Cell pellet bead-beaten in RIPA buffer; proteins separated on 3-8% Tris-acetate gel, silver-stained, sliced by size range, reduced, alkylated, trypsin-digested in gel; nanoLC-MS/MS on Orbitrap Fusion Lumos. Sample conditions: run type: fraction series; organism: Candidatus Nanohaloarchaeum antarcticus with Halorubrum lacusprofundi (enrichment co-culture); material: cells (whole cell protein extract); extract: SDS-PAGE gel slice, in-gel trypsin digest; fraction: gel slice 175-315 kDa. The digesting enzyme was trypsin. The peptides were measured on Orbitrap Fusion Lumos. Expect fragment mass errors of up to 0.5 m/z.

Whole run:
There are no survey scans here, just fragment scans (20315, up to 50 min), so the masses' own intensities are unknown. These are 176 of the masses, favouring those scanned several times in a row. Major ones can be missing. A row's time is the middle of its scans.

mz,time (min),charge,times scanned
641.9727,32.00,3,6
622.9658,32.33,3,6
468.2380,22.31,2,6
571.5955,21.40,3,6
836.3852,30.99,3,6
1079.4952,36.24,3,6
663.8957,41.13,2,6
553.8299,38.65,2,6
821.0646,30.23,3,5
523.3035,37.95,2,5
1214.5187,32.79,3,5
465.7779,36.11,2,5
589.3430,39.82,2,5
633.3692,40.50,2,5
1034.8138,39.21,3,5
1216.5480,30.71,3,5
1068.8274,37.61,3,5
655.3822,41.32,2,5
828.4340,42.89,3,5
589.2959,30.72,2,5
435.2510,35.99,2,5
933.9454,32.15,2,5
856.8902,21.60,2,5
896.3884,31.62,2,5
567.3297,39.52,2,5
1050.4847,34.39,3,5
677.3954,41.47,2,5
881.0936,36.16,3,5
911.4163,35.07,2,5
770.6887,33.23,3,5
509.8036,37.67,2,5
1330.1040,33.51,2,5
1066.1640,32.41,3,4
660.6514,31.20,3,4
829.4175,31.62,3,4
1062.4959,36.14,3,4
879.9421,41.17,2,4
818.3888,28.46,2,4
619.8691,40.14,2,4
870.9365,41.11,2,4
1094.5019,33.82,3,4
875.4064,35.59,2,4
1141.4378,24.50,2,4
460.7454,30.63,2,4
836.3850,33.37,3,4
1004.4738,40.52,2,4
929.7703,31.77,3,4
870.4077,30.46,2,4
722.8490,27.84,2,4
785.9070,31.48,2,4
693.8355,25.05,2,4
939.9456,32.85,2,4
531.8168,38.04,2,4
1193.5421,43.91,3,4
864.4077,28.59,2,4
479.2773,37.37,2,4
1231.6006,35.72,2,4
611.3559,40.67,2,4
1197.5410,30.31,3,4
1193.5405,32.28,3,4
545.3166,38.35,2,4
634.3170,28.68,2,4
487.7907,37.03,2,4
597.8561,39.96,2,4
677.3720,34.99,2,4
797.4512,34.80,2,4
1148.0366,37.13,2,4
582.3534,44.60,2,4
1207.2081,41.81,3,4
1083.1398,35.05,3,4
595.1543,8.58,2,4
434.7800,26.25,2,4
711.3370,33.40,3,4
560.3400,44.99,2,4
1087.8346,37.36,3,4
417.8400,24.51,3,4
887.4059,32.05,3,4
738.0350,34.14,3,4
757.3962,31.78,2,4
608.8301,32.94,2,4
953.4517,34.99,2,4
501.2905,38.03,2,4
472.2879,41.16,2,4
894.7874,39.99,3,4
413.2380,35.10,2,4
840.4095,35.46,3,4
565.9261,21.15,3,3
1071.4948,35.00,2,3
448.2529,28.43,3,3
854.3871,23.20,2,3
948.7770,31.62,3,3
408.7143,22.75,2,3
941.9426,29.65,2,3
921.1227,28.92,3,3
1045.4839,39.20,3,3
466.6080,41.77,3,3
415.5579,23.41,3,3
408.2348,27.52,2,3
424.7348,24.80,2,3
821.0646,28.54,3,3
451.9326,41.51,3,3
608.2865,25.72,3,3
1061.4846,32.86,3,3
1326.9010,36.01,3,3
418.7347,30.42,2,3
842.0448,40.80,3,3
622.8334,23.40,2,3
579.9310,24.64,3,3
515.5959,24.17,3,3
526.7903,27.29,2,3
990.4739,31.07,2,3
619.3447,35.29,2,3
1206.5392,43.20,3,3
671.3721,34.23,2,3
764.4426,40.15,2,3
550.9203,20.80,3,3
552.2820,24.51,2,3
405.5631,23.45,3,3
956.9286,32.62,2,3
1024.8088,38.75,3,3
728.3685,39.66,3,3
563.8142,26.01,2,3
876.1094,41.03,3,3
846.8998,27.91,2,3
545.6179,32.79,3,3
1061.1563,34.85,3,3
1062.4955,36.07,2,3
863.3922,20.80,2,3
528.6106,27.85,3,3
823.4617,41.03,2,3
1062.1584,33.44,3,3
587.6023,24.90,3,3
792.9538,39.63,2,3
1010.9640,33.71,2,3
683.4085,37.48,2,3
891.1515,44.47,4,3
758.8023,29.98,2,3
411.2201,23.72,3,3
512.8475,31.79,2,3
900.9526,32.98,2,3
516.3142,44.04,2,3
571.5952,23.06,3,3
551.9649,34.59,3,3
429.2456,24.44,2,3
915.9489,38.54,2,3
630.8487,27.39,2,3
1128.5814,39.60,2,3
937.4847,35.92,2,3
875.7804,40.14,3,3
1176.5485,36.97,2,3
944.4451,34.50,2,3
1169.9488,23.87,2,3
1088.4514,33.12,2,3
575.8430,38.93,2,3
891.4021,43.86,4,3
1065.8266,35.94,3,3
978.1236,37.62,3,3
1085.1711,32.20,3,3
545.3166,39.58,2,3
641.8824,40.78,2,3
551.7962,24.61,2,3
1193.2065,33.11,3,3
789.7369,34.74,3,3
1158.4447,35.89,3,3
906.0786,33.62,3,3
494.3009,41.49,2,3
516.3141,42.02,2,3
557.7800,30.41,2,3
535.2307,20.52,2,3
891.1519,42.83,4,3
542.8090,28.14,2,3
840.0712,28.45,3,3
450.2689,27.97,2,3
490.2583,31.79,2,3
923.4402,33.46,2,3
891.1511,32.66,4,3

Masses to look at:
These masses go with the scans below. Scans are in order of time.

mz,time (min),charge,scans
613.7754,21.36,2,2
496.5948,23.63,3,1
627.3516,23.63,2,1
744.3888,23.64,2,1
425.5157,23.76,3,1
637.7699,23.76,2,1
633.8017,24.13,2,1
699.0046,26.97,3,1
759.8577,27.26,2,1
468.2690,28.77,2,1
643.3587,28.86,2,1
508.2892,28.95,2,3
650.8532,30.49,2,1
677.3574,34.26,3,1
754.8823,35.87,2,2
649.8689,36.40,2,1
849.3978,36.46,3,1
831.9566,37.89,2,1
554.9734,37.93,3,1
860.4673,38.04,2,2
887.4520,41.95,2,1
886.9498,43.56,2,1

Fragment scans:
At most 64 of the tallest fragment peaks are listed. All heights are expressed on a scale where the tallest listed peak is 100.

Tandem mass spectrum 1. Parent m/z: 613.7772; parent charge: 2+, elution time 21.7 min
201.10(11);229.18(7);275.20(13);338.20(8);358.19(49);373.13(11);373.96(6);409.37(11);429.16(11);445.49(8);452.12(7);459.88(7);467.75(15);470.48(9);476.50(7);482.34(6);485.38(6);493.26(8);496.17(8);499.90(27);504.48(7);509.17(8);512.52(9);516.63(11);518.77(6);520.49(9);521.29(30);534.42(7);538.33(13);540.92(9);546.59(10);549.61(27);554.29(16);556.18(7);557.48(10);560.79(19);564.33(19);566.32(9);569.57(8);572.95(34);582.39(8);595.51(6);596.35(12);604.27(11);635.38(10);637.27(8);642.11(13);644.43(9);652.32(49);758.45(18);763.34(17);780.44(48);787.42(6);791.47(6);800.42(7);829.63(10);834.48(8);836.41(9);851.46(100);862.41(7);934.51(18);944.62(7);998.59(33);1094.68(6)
Interpreted peaks:
y2: 338.20
y3: 409.37
y4: 538.33
y5: 652.32
y6: 780.44
y7: 851.46
y8: 998.59
y8^2: 499.90
y9^2: 549.61
b2: 229.18
y4-NH3: 521.29
y5-NH3: 635.38
y7-NH3: 834.48
b3-H2O: 358.19
b4-H2O: 429.16
b7-H2O: 800.42
a2: 201.10
Plausible peptides:
  EVM(+15.99)AQNEAYR	confident, 99%

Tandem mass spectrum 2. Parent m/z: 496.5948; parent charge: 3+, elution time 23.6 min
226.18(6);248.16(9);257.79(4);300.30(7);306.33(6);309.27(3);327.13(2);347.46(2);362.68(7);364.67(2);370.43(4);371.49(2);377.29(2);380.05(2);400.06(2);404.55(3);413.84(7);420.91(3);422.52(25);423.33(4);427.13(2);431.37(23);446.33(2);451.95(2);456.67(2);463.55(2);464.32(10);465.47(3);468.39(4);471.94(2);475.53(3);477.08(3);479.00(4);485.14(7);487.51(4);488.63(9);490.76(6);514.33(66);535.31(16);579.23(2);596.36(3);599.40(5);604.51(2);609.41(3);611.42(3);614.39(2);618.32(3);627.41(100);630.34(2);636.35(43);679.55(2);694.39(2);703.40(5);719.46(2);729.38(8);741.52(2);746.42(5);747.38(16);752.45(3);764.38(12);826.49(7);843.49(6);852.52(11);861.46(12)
Interpreted peaks:
y2: 248.16
y3: 377.29
y4: 464.32
y5: 535.31
y6: 636.35
y7: 764.38
y8: 861.46
y8^2: 431.37
b4: 514.33
b5: 627.41
b7: 852.52
y7-NH3: 747.38
y8-H2O^2: 422.52
b5-H2O: 609.41
y4 iso1: 465.47
Plausible peptides:
  LREDIPQTASETK	confident, 99%

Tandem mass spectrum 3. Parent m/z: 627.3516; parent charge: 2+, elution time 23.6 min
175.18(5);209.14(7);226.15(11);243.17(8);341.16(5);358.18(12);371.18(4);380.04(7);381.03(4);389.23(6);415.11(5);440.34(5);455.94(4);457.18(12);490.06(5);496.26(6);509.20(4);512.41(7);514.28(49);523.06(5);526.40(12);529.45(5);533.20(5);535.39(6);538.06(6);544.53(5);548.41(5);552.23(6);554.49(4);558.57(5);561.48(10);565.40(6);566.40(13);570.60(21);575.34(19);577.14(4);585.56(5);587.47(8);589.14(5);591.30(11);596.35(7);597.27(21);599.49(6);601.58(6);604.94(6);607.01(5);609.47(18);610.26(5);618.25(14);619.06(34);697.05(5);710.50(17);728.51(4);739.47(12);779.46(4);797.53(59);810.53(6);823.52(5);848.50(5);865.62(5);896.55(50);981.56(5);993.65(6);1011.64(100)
Interpreted peaks:
y1: 175.18
y3: 389.23
y4: 526.40
y5: 597.27
y6: 710.50
y7: 797.53
y8: 896.55
y9: 1011.64
y10^2: 570.60
b2: 243.17
b3: 358.18
b4: 457.18
b7: 728.51
y3-H2O: 371.18
y7-H2O: 779.46
y9-H2O: 993.65
y10-H2O^2: 561.48
b2-NH3: 226.15
b3-NH3: 341.16
b8-NH3: 848.50
prec-H2O^2: 618.25
Plausible peptides:
  NKDVSLAHTLR	confident, 99%

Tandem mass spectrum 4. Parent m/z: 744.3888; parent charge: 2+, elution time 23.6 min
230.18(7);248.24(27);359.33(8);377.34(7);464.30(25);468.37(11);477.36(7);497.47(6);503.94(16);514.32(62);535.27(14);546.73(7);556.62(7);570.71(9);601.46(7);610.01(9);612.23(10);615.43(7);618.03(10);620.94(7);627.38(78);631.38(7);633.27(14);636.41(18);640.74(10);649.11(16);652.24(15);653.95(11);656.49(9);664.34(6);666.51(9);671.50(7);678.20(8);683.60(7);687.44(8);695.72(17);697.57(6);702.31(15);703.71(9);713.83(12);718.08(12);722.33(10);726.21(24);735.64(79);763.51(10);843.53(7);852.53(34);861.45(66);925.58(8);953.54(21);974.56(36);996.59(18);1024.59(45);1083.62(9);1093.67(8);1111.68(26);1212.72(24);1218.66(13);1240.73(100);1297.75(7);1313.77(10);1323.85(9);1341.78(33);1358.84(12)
The same neutral mass as scan 2, in a different charge state and at about the same time. The peaks in common include scan 2's b5, b7, y2, y3, y4, y5, y6 and y8.
Interpreted peaks:
y2: 248.24
y3: 377.34
y4: 464.30
y5: 535.27
y6: 636.41
y8: 861.45
y9: 974.56
y11: 1218.66
y11^2: 610.01
b4: 514.32
b5: 627.38
b7: 852.53
b8: 953.54
b8^2: 477.36
b9: 1024.59
b10: 1111.68
b11: 1240.73
b11^2: 620.94
b12: 1341.78
b12^2: 671.50
y2-H2O: 230.18
y3-H2O: 359.33
y8-H2O: 843.53
b4-NH3: 497.47
b10-H2O: 1093.67
a8: 925.58
a9: 996.59
a10: 1083.62
a11: 1212.72
a12: 1313.77
prec-H2O^2: 735.64
Plausible peptides:
  LREDIPQTASETK	confident, 99%

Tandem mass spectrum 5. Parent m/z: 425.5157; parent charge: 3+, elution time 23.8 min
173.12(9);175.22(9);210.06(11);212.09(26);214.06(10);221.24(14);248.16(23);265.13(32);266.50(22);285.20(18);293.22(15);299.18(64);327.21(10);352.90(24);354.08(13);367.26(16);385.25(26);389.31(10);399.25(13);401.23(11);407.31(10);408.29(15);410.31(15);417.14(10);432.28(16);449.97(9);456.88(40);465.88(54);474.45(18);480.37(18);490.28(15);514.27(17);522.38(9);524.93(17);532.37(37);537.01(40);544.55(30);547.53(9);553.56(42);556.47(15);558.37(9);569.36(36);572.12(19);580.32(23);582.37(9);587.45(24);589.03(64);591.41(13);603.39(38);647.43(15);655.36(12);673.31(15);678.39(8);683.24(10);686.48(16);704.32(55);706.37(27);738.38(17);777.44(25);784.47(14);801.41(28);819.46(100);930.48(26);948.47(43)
Interpreted peaks:
y2: 248.16
y3: 385.25
y4: 532.37
y5: 647.43
y6: 704.32
y6^2: 352.90
y7: 819.46
y7^2: 410.31
y8: 948.47
y9^2: 556.47
b2: 327.21
y3-H2O: 367.26
a2: 299.18
b8^2 or y4-H2O: 514.27
Plausible peptides:
  YYEDGDFHTK	confident, 99%

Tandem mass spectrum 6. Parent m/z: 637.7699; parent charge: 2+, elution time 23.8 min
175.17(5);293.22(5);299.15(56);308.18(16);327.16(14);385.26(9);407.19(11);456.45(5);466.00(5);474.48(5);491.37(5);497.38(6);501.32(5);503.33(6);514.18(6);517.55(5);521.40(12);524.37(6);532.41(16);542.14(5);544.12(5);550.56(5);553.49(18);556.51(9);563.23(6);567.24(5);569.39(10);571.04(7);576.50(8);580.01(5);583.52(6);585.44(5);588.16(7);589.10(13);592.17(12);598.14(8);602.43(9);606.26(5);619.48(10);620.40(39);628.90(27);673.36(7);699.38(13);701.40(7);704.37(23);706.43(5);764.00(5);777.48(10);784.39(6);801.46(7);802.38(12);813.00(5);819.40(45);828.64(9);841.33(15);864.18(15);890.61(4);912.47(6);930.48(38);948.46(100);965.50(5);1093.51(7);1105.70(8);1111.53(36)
Same neutral mass as scan 5, at another charge and at about the same time. Recurring here: scan 5's b2, y3, y4, y6, y7, y8 and y9^2.
Interpreted peaks:
y3: 385.26
y4: 532.41
y6: 704.37
y7: 819.40
y8: 948.46
y9: 1111.53
y9^2: 556.51
b2: 327.16
y7-H2O: 801.46
y7-NH3: 802.38
y8-H2O: 930.48
y9-H2O: 1093.51
a2: 299.15
prec-H2O^2: 628.90
Plausible peptides:
  YYEDGDFHTK	confident, 99%

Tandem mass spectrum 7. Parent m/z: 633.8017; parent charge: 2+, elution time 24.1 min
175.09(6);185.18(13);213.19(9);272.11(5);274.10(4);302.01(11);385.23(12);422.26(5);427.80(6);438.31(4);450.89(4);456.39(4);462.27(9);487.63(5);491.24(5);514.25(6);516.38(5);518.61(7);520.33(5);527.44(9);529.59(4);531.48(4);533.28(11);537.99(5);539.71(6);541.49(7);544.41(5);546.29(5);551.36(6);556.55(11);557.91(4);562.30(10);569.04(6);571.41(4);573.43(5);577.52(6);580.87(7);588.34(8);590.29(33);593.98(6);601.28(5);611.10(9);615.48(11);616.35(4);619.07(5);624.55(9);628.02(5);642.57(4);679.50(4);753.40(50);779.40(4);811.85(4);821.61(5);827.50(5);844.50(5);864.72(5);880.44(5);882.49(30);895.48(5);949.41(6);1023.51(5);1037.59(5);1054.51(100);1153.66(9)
Interpreted peaks: no ion series assigned
Plausible peptides: no reliable match

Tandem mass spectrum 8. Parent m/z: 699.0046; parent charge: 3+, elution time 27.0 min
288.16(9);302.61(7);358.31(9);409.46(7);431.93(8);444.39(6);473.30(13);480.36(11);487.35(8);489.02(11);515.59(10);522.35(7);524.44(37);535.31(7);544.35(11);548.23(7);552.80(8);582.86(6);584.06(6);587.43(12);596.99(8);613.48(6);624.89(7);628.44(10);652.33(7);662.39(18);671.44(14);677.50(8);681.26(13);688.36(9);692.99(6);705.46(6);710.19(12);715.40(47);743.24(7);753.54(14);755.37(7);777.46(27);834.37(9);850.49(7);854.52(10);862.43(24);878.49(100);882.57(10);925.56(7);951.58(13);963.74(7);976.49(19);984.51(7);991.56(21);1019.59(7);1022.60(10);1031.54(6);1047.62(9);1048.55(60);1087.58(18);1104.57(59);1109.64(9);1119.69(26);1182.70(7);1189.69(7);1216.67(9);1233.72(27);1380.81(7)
Interpreted peaks:
y5: 548.23
y6: 662.39
y7: 777.46
y8: 878.49
y9: 991.56
y10: 1048.55
y11: 1119.69
y12: 1233.72
y13: 1380.81
b2: 288.16
b4: 473.30
b5: 587.43
b6: 715.40
b6^2: 358.31
b7: 862.43
b7^2: 431.93
b8: 976.49
b8^2: 489.02
b9: 1047.62
b9^2: 524.44
b10: 1104.57
b10^2: 552.80
y9-H2O^2: 487.35
y10-NH3: 1031.54
y12-NH3: 1216.67
b10-NH3: 1087.58
Plausible peptides:
  RMANNQFNAGITDNNSLSK	confident, 99%

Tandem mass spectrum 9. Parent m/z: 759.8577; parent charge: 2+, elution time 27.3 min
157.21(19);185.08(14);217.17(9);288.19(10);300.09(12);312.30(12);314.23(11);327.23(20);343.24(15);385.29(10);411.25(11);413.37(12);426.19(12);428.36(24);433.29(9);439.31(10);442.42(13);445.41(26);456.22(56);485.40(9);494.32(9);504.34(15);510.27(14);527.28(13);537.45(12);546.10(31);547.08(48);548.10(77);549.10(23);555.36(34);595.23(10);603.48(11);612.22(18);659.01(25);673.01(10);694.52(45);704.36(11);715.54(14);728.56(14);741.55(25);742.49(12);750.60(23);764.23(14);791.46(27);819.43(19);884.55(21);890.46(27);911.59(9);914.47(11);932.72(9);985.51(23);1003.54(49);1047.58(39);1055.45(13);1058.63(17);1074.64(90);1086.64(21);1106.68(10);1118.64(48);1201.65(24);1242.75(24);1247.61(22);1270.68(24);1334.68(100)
Interpreted peaks:
y4: 445.41
y8: 884.55
y9: 1047.58
y10: 1118.64
y11: 1247.61
y12: 1334.68
b2: 185.08
b7: 791.46
b9: 1003.54
b10: 1074.64
b12: 1270.68
b9-H2O: 985.51
a2: 157.21
a12: 1242.75
Plausible peptides:
  AISEAYRPDAPVDD	confident, 99%

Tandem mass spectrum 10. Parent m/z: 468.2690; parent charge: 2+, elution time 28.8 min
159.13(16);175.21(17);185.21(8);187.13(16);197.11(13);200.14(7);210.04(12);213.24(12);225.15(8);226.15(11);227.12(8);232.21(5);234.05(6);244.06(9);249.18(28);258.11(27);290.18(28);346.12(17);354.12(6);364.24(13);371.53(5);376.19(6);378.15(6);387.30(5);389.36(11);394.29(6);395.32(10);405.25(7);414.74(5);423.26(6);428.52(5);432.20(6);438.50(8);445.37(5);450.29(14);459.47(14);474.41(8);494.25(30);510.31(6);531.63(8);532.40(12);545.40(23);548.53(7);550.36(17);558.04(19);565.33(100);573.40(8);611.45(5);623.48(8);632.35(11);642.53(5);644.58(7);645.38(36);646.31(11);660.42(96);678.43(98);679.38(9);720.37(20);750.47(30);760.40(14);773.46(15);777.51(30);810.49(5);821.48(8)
Interpreted peaks:
y1: 175.21
y2: 232.21
y3: 395.32
y4: 494.25
y5: 565.33
y6: 678.43
y7: 777.51
y7^2: 389.36
b2: 159.13
b3: 258.11
y3-NH3: 378.15
prec-H2O^2: 459.47
y6 iso1: 679.38
Plausible peptides:
  SAVLAVYGR	confident, 99%

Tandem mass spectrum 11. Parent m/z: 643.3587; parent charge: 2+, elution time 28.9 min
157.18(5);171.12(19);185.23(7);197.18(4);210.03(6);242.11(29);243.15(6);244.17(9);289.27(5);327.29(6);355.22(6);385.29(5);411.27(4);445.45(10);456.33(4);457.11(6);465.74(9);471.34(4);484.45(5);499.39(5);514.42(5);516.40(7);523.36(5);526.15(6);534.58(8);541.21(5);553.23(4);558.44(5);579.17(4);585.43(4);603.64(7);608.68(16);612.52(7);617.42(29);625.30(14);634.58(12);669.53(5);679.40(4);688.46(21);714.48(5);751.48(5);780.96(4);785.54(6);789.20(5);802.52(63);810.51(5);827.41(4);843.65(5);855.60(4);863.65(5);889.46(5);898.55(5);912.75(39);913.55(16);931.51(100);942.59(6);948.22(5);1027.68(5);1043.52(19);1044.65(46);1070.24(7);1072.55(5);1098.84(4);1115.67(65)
Interpreted peaks:
y3: 289.27
y5: 516.40
y6: 617.42
y7: 688.46
y8: 802.52
y9: 931.51
y10: 1044.65
y11: 1115.67
y11^2: 558.44
b2: 171.12
b3: 242.11
b4: 355.22
b5: 484.45
b7: 669.53
y4-NH3: 385.29
y5-NH3: 499.39
y8-NH3: 785.54
y10-NH3: 1027.68
a4: 327.29
a5: 456.33
prec-H2O^2: 634.58
Plausible peptides:
  AVALENATNLAAK	confident, 99%

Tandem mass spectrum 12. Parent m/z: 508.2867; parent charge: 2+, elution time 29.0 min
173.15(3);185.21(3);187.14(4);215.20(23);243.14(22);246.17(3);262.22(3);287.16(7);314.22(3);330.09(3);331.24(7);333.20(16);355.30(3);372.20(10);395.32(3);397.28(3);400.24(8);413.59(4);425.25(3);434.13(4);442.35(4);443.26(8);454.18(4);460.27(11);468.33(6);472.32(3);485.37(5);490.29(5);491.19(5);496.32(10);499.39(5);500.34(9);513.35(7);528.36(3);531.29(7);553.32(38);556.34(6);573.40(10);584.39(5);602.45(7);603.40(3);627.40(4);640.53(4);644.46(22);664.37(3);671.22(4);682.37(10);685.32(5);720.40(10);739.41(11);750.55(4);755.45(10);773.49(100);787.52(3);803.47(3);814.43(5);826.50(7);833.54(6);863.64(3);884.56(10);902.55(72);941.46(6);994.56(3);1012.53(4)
Interpreted peaks:
y3: 331.24
y4: 460.27
y5: 573.40
y6: 644.46
y7: 773.49
y8: 902.55
b2: 243.14
b3: 372.20
b4: 443.26
b6: 685.32
y4-H2O: 442.35
y6-NH3: 627.40
y7-H2O: 755.45
y8-H2O: 884.56
b4-H2O: 425.25
a2: 215.20
a5: 528.36
Plausible peptides:
  IEEAIELAK	confident, 99%

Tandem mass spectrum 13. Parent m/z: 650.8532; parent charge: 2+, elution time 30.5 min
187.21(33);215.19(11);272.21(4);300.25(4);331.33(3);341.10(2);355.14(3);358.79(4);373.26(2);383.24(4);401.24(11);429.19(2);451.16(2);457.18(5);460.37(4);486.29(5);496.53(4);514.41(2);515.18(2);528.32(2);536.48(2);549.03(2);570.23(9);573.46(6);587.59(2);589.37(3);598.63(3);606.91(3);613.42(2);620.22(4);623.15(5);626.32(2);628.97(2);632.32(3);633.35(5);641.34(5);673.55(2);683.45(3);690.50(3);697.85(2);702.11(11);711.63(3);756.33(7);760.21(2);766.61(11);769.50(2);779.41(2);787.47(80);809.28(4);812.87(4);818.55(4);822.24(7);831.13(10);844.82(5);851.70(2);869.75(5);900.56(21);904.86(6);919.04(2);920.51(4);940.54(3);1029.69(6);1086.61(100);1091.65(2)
Interpreted peaks:
y3: 331.33
y4: 460.37
y5: 589.37
y6: 690.50
y7: 787.47
y8: 900.56
y9: 1029.69
y10: 1086.61
b2: 215.19
b3: 272.21
b4: 401.24
b5: 514.41
y7-H2O: 769.50
b4-H2O: 383.24
a2: 187.21
a4: 373.26
a5: 486.29
Plausible peptides:
  TIGEIPTEEIAK	confident, 99%

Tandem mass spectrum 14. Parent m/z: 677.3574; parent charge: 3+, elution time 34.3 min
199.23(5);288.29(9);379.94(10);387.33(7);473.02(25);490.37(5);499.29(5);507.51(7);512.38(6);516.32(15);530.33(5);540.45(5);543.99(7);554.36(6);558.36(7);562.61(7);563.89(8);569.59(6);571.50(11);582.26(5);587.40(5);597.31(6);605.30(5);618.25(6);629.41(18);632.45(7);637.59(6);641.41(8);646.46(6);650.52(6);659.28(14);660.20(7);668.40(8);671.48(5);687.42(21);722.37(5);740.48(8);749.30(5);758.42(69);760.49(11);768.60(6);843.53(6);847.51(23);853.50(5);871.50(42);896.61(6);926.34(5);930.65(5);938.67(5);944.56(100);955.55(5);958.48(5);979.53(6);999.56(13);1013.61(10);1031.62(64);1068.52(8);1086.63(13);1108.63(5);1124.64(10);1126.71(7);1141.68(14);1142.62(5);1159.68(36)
Interpreted peaks:
y3: 387.33
y4: 516.32
y5: 629.41
y6: 760.49
y7: 847.51
y8: 944.56
y8^2: 473.02
y9: 1031.62
y10: 1159.68
b6: 558.36
b7: 687.42
b8: 758.42
b8^2: 379.94
b9: 871.50
b10: 999.56
b11: 1086.63
b11^2: 543.99
y4-NH3: 499.29
y9-H2O: 1013.61
y10-H2O: 1141.68
y10-H2O^2: 571.50
b8-H2O: 740.48
b9-H2O: 853.50
b11-H2O: 1068.52
a6: 530.33
Plausible peptides:
  KEGGSVEAIQSPSMLELVR	confident, 99%

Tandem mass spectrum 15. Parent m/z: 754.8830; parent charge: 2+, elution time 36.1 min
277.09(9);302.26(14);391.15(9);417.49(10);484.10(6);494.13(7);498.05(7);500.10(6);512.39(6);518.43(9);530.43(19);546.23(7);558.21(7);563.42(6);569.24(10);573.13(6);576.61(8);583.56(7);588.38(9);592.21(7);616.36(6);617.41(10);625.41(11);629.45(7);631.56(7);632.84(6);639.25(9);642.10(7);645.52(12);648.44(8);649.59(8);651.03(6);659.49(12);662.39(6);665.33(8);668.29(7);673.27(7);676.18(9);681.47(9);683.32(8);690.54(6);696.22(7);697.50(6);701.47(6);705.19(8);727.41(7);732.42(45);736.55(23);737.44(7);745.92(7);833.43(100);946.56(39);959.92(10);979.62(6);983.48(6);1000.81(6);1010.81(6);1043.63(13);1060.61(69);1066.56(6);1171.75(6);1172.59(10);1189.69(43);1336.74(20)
Interpreted peaks:
y4: 530.43
y5: 645.52
y6: 732.42
y7: 833.43
y8: 946.56
y9: 1060.61
y10: 1189.69
y11: 1336.74
b5: 563.42
b9: 979.62
y4-H2O: 512.39
y9-NH3: 1043.63
y10-H2O: 1171.75
y10-NH3: 1172.59
b3-H2O: 302.26
b5-NH3: 546.23
a6: 648.44
y7^2 or y3: 417.49
prec-H2O^2: 745.92
Plausible peptides:
  ATFENLTSDLIER	confident, 99%

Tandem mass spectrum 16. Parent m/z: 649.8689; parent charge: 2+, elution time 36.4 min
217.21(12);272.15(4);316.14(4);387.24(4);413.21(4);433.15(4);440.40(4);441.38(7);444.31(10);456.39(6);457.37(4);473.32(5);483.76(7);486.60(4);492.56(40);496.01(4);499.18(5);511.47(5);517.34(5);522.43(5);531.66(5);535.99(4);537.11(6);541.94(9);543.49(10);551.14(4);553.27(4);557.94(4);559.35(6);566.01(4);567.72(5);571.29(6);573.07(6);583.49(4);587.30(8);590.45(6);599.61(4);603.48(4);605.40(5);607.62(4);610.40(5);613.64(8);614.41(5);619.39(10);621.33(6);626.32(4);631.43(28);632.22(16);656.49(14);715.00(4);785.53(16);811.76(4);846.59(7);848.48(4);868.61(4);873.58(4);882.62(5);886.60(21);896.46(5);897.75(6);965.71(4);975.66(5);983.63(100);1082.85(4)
Interpreted peaks:
y3: 387.24
y4: 444.31
y5: 543.49
y6: 656.49
y7: 785.53
y8: 886.60
y9: 983.63
y9^2: 492.56
y10^2: 541.94
b2: 217.21
b3: 316.14
b4: 413.21
y8-H2O: 868.61
y9-H2O: 965.71
Plausible peptides:
  TDVPTELVGVLR	confident, 99%

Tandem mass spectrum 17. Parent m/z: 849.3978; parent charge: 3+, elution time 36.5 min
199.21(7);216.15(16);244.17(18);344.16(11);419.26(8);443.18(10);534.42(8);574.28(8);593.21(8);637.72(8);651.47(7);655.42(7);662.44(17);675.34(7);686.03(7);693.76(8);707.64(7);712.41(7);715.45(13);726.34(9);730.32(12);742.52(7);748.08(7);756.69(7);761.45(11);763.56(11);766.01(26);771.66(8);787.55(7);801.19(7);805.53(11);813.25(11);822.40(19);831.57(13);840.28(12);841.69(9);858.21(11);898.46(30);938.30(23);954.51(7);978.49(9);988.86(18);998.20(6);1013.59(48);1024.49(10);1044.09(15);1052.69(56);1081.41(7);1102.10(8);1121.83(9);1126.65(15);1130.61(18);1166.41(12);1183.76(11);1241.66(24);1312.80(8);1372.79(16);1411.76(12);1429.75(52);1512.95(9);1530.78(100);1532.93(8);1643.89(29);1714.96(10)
Interpreted peaks:
y3: 419.26
y4: 534.42
y5: 662.44
y6: 761.45
y7: 898.46
y8: 1013.59
y9: 1126.65
y10: 1241.66
y11: 1372.79
y12: 1429.75
y12^2: 715.45
y13: 1530.78
y13^2: 766.01
y14: 1643.89
y14^2: 822.40
y15: 1714.96
y15^2: 858.21
y16^2: 938.30
y17^2: 988.86
y19^2: 1052.69
y20^2: 1102.10
y21^2: 1130.61
y22^2: 1166.41
b2: 216.15
b4: 344.16
b5: 443.18
y12-H2O: 1411.76
b2-NH3: 199.21
b8-NH3: 655.42
b20-H2O^2: 998.20
Plausible peptides:
  NTAGVGATC(+57.02)AITGMDLDHVQDLMR	confident, 99%

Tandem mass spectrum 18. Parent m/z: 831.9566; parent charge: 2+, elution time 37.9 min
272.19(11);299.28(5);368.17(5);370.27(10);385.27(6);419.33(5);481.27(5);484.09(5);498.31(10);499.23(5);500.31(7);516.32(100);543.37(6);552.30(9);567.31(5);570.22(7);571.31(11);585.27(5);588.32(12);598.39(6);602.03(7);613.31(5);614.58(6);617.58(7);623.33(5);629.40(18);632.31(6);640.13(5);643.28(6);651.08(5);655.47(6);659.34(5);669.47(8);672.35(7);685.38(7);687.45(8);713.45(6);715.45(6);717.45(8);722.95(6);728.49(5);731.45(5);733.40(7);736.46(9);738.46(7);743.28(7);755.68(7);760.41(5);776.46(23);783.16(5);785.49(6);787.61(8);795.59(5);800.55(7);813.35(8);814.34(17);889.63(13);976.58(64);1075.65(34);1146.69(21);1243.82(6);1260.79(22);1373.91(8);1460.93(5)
Interpreted peaks:
y4: 419.33
y5: 516.32
y6: 629.40
y7: 776.46
y8: 889.63
y9: 976.58
y10: 1075.65
y11: 1146.69
y12: 1260.79
y13: 1373.91
y14: 1460.93
b6: 588.32
b7: 687.45
y5-H2O: 498.31
b3-H2O: 272.19
b4-H2O: 385.27
b5-NH3: 500.31
b6-NH3: 571.31
b7-H2O: 669.47
a7: 659.34
Plausible peptides:
  TTSLNAVSLFIPSNAK	confident, 99%

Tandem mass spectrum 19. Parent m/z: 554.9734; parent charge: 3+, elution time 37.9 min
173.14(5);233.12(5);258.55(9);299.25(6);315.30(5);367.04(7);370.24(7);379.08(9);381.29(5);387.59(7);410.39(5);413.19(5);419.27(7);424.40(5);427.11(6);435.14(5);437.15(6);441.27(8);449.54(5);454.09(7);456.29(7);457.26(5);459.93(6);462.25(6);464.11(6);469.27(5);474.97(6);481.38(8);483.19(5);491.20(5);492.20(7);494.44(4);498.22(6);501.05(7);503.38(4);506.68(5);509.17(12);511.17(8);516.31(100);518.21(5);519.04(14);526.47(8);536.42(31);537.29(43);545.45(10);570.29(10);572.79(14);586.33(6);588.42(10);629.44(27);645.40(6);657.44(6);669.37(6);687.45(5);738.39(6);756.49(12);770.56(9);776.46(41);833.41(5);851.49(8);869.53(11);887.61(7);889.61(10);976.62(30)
Same neutral mass as scan 18, at another charge and at about the same time. Shared peaks include scan 18's b6, y4, y5, y6, y7, y8 and y9.
Interpreted peaks:
y4: 419.27
y5: 516.31
y6: 629.44
y7: 776.46
y8: 889.61
y9: 976.62
b6: 588.42
b9: 887.61
b6-H2O: 570.29
b8-H2O: 756.49
b9-H2O: 869.53
Plausible peptides:
  TTSLNAVSLFIPSNAK	probable, 90%

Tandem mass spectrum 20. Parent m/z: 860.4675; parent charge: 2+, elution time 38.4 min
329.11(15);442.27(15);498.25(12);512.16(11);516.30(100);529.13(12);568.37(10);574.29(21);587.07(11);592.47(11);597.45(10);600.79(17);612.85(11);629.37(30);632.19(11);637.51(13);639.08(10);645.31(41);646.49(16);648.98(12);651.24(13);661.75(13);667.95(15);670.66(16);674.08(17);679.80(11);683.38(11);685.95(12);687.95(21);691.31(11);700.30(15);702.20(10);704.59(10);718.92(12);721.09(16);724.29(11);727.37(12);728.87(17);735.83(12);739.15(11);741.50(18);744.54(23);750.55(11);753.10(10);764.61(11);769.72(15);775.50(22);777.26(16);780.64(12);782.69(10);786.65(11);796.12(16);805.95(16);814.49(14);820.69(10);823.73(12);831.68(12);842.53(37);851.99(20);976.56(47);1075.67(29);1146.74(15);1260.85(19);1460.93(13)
Relative to scan 18, this peptide measures about 57.02 Da heavier. Shared peaks include that scan's y5, y6, y9, y10, y11, y12 and y14. Shifted by that mass: that scan's b6 to 645.31, b7 to 744.54.
Interpreted peaks:
y5: 516.30
y6: 629.37
y9: 976.56
y10: 1075.67
y11: 1146.74
y12: 1260.85
y14: 1460.93
b5: 574.29
b6: 645.31
b7: 744.54
y5-H2O: 498.25
b3-H2O: 329.11
b4-H2O: 442.27
b7-NH3: 727.37
b8-NH3: 814.49
b6 iso1: 646.49
Plausible peptides:
  (+57.02)-TTSLNAVSLFIPSNAK	likely, 75%

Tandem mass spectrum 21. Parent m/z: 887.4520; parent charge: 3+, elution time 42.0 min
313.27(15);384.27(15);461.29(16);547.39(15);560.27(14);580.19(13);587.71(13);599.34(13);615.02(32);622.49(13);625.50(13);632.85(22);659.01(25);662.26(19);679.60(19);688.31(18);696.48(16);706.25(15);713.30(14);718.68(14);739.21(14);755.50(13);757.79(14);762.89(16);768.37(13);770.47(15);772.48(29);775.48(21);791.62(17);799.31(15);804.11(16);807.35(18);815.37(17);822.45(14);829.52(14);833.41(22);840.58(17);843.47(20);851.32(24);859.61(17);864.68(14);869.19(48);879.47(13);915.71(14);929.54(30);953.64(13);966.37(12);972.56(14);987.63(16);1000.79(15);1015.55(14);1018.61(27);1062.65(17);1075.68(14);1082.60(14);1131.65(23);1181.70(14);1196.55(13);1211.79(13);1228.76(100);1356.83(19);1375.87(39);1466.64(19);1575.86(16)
Interpreted peaks:
y5: 547.39
y7: 775.48
y9: 1018.61
y10: 1131.65
y11: 1228.76
y11^2: 615.02
y12: 1375.87
y12^2: 688.31
y14: 1575.86
b3: 313.27
b4: 384.27
b7: 625.50
b8: 696.48
Plausible peptides:
  NVVALGAAC(+57.02)EVAEFPIENLDSALEK isolated at M+1	confident, 99%

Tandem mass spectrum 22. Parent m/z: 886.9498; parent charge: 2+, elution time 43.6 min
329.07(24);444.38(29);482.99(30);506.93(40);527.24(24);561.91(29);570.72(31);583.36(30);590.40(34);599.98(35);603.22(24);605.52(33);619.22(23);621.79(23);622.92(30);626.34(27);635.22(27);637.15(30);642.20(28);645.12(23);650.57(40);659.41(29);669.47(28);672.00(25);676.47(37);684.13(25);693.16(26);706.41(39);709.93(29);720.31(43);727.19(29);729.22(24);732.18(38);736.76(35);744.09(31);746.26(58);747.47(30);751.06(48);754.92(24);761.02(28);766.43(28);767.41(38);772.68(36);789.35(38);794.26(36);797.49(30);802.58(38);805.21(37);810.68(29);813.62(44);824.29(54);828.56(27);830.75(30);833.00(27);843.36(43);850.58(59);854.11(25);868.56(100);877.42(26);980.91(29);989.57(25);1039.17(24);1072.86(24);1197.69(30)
Interpreted peaks: no ion series assigned
Plausible peptides: unassigned

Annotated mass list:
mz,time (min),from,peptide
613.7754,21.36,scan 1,EVM(+15.99)AQNEAYR
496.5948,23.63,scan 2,LREDIPQTASETK
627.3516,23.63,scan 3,NKDVSLAHTLR
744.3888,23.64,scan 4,LREDIPQTASETK
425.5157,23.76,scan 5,YYEDGDFHTK
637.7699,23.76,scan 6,YYEDGDFHTK
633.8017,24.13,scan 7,unknown
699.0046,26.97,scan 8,RMANNQFNAGITDNNSLSK
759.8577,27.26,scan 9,AISEAYRPDAPVDD
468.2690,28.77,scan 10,SAVLAVYGR
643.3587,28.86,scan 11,AVALENATNLAAK
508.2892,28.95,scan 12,IEEAIELAK
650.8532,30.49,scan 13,TIGEIPTEEIAK
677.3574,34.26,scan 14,KEGGSVEAIQSPSMLELVR
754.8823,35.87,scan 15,ATFENLTSDLIER
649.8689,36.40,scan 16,TDVPTELVGVLR
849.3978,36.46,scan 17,NTAGVGATC(+57.02)AITGMDLDHVQDLMR
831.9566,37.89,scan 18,TTSLNAVSLFIPSNAK
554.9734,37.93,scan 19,TTSLNAVSLFIPSNAK
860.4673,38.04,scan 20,(+57.02)-TTSLNAVSLFIPSNAK (uncertain)
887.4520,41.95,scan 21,NVVALGAAC(+57.02)EVAEFPIENLDSALEK isolated at M+1
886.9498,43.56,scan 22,unknown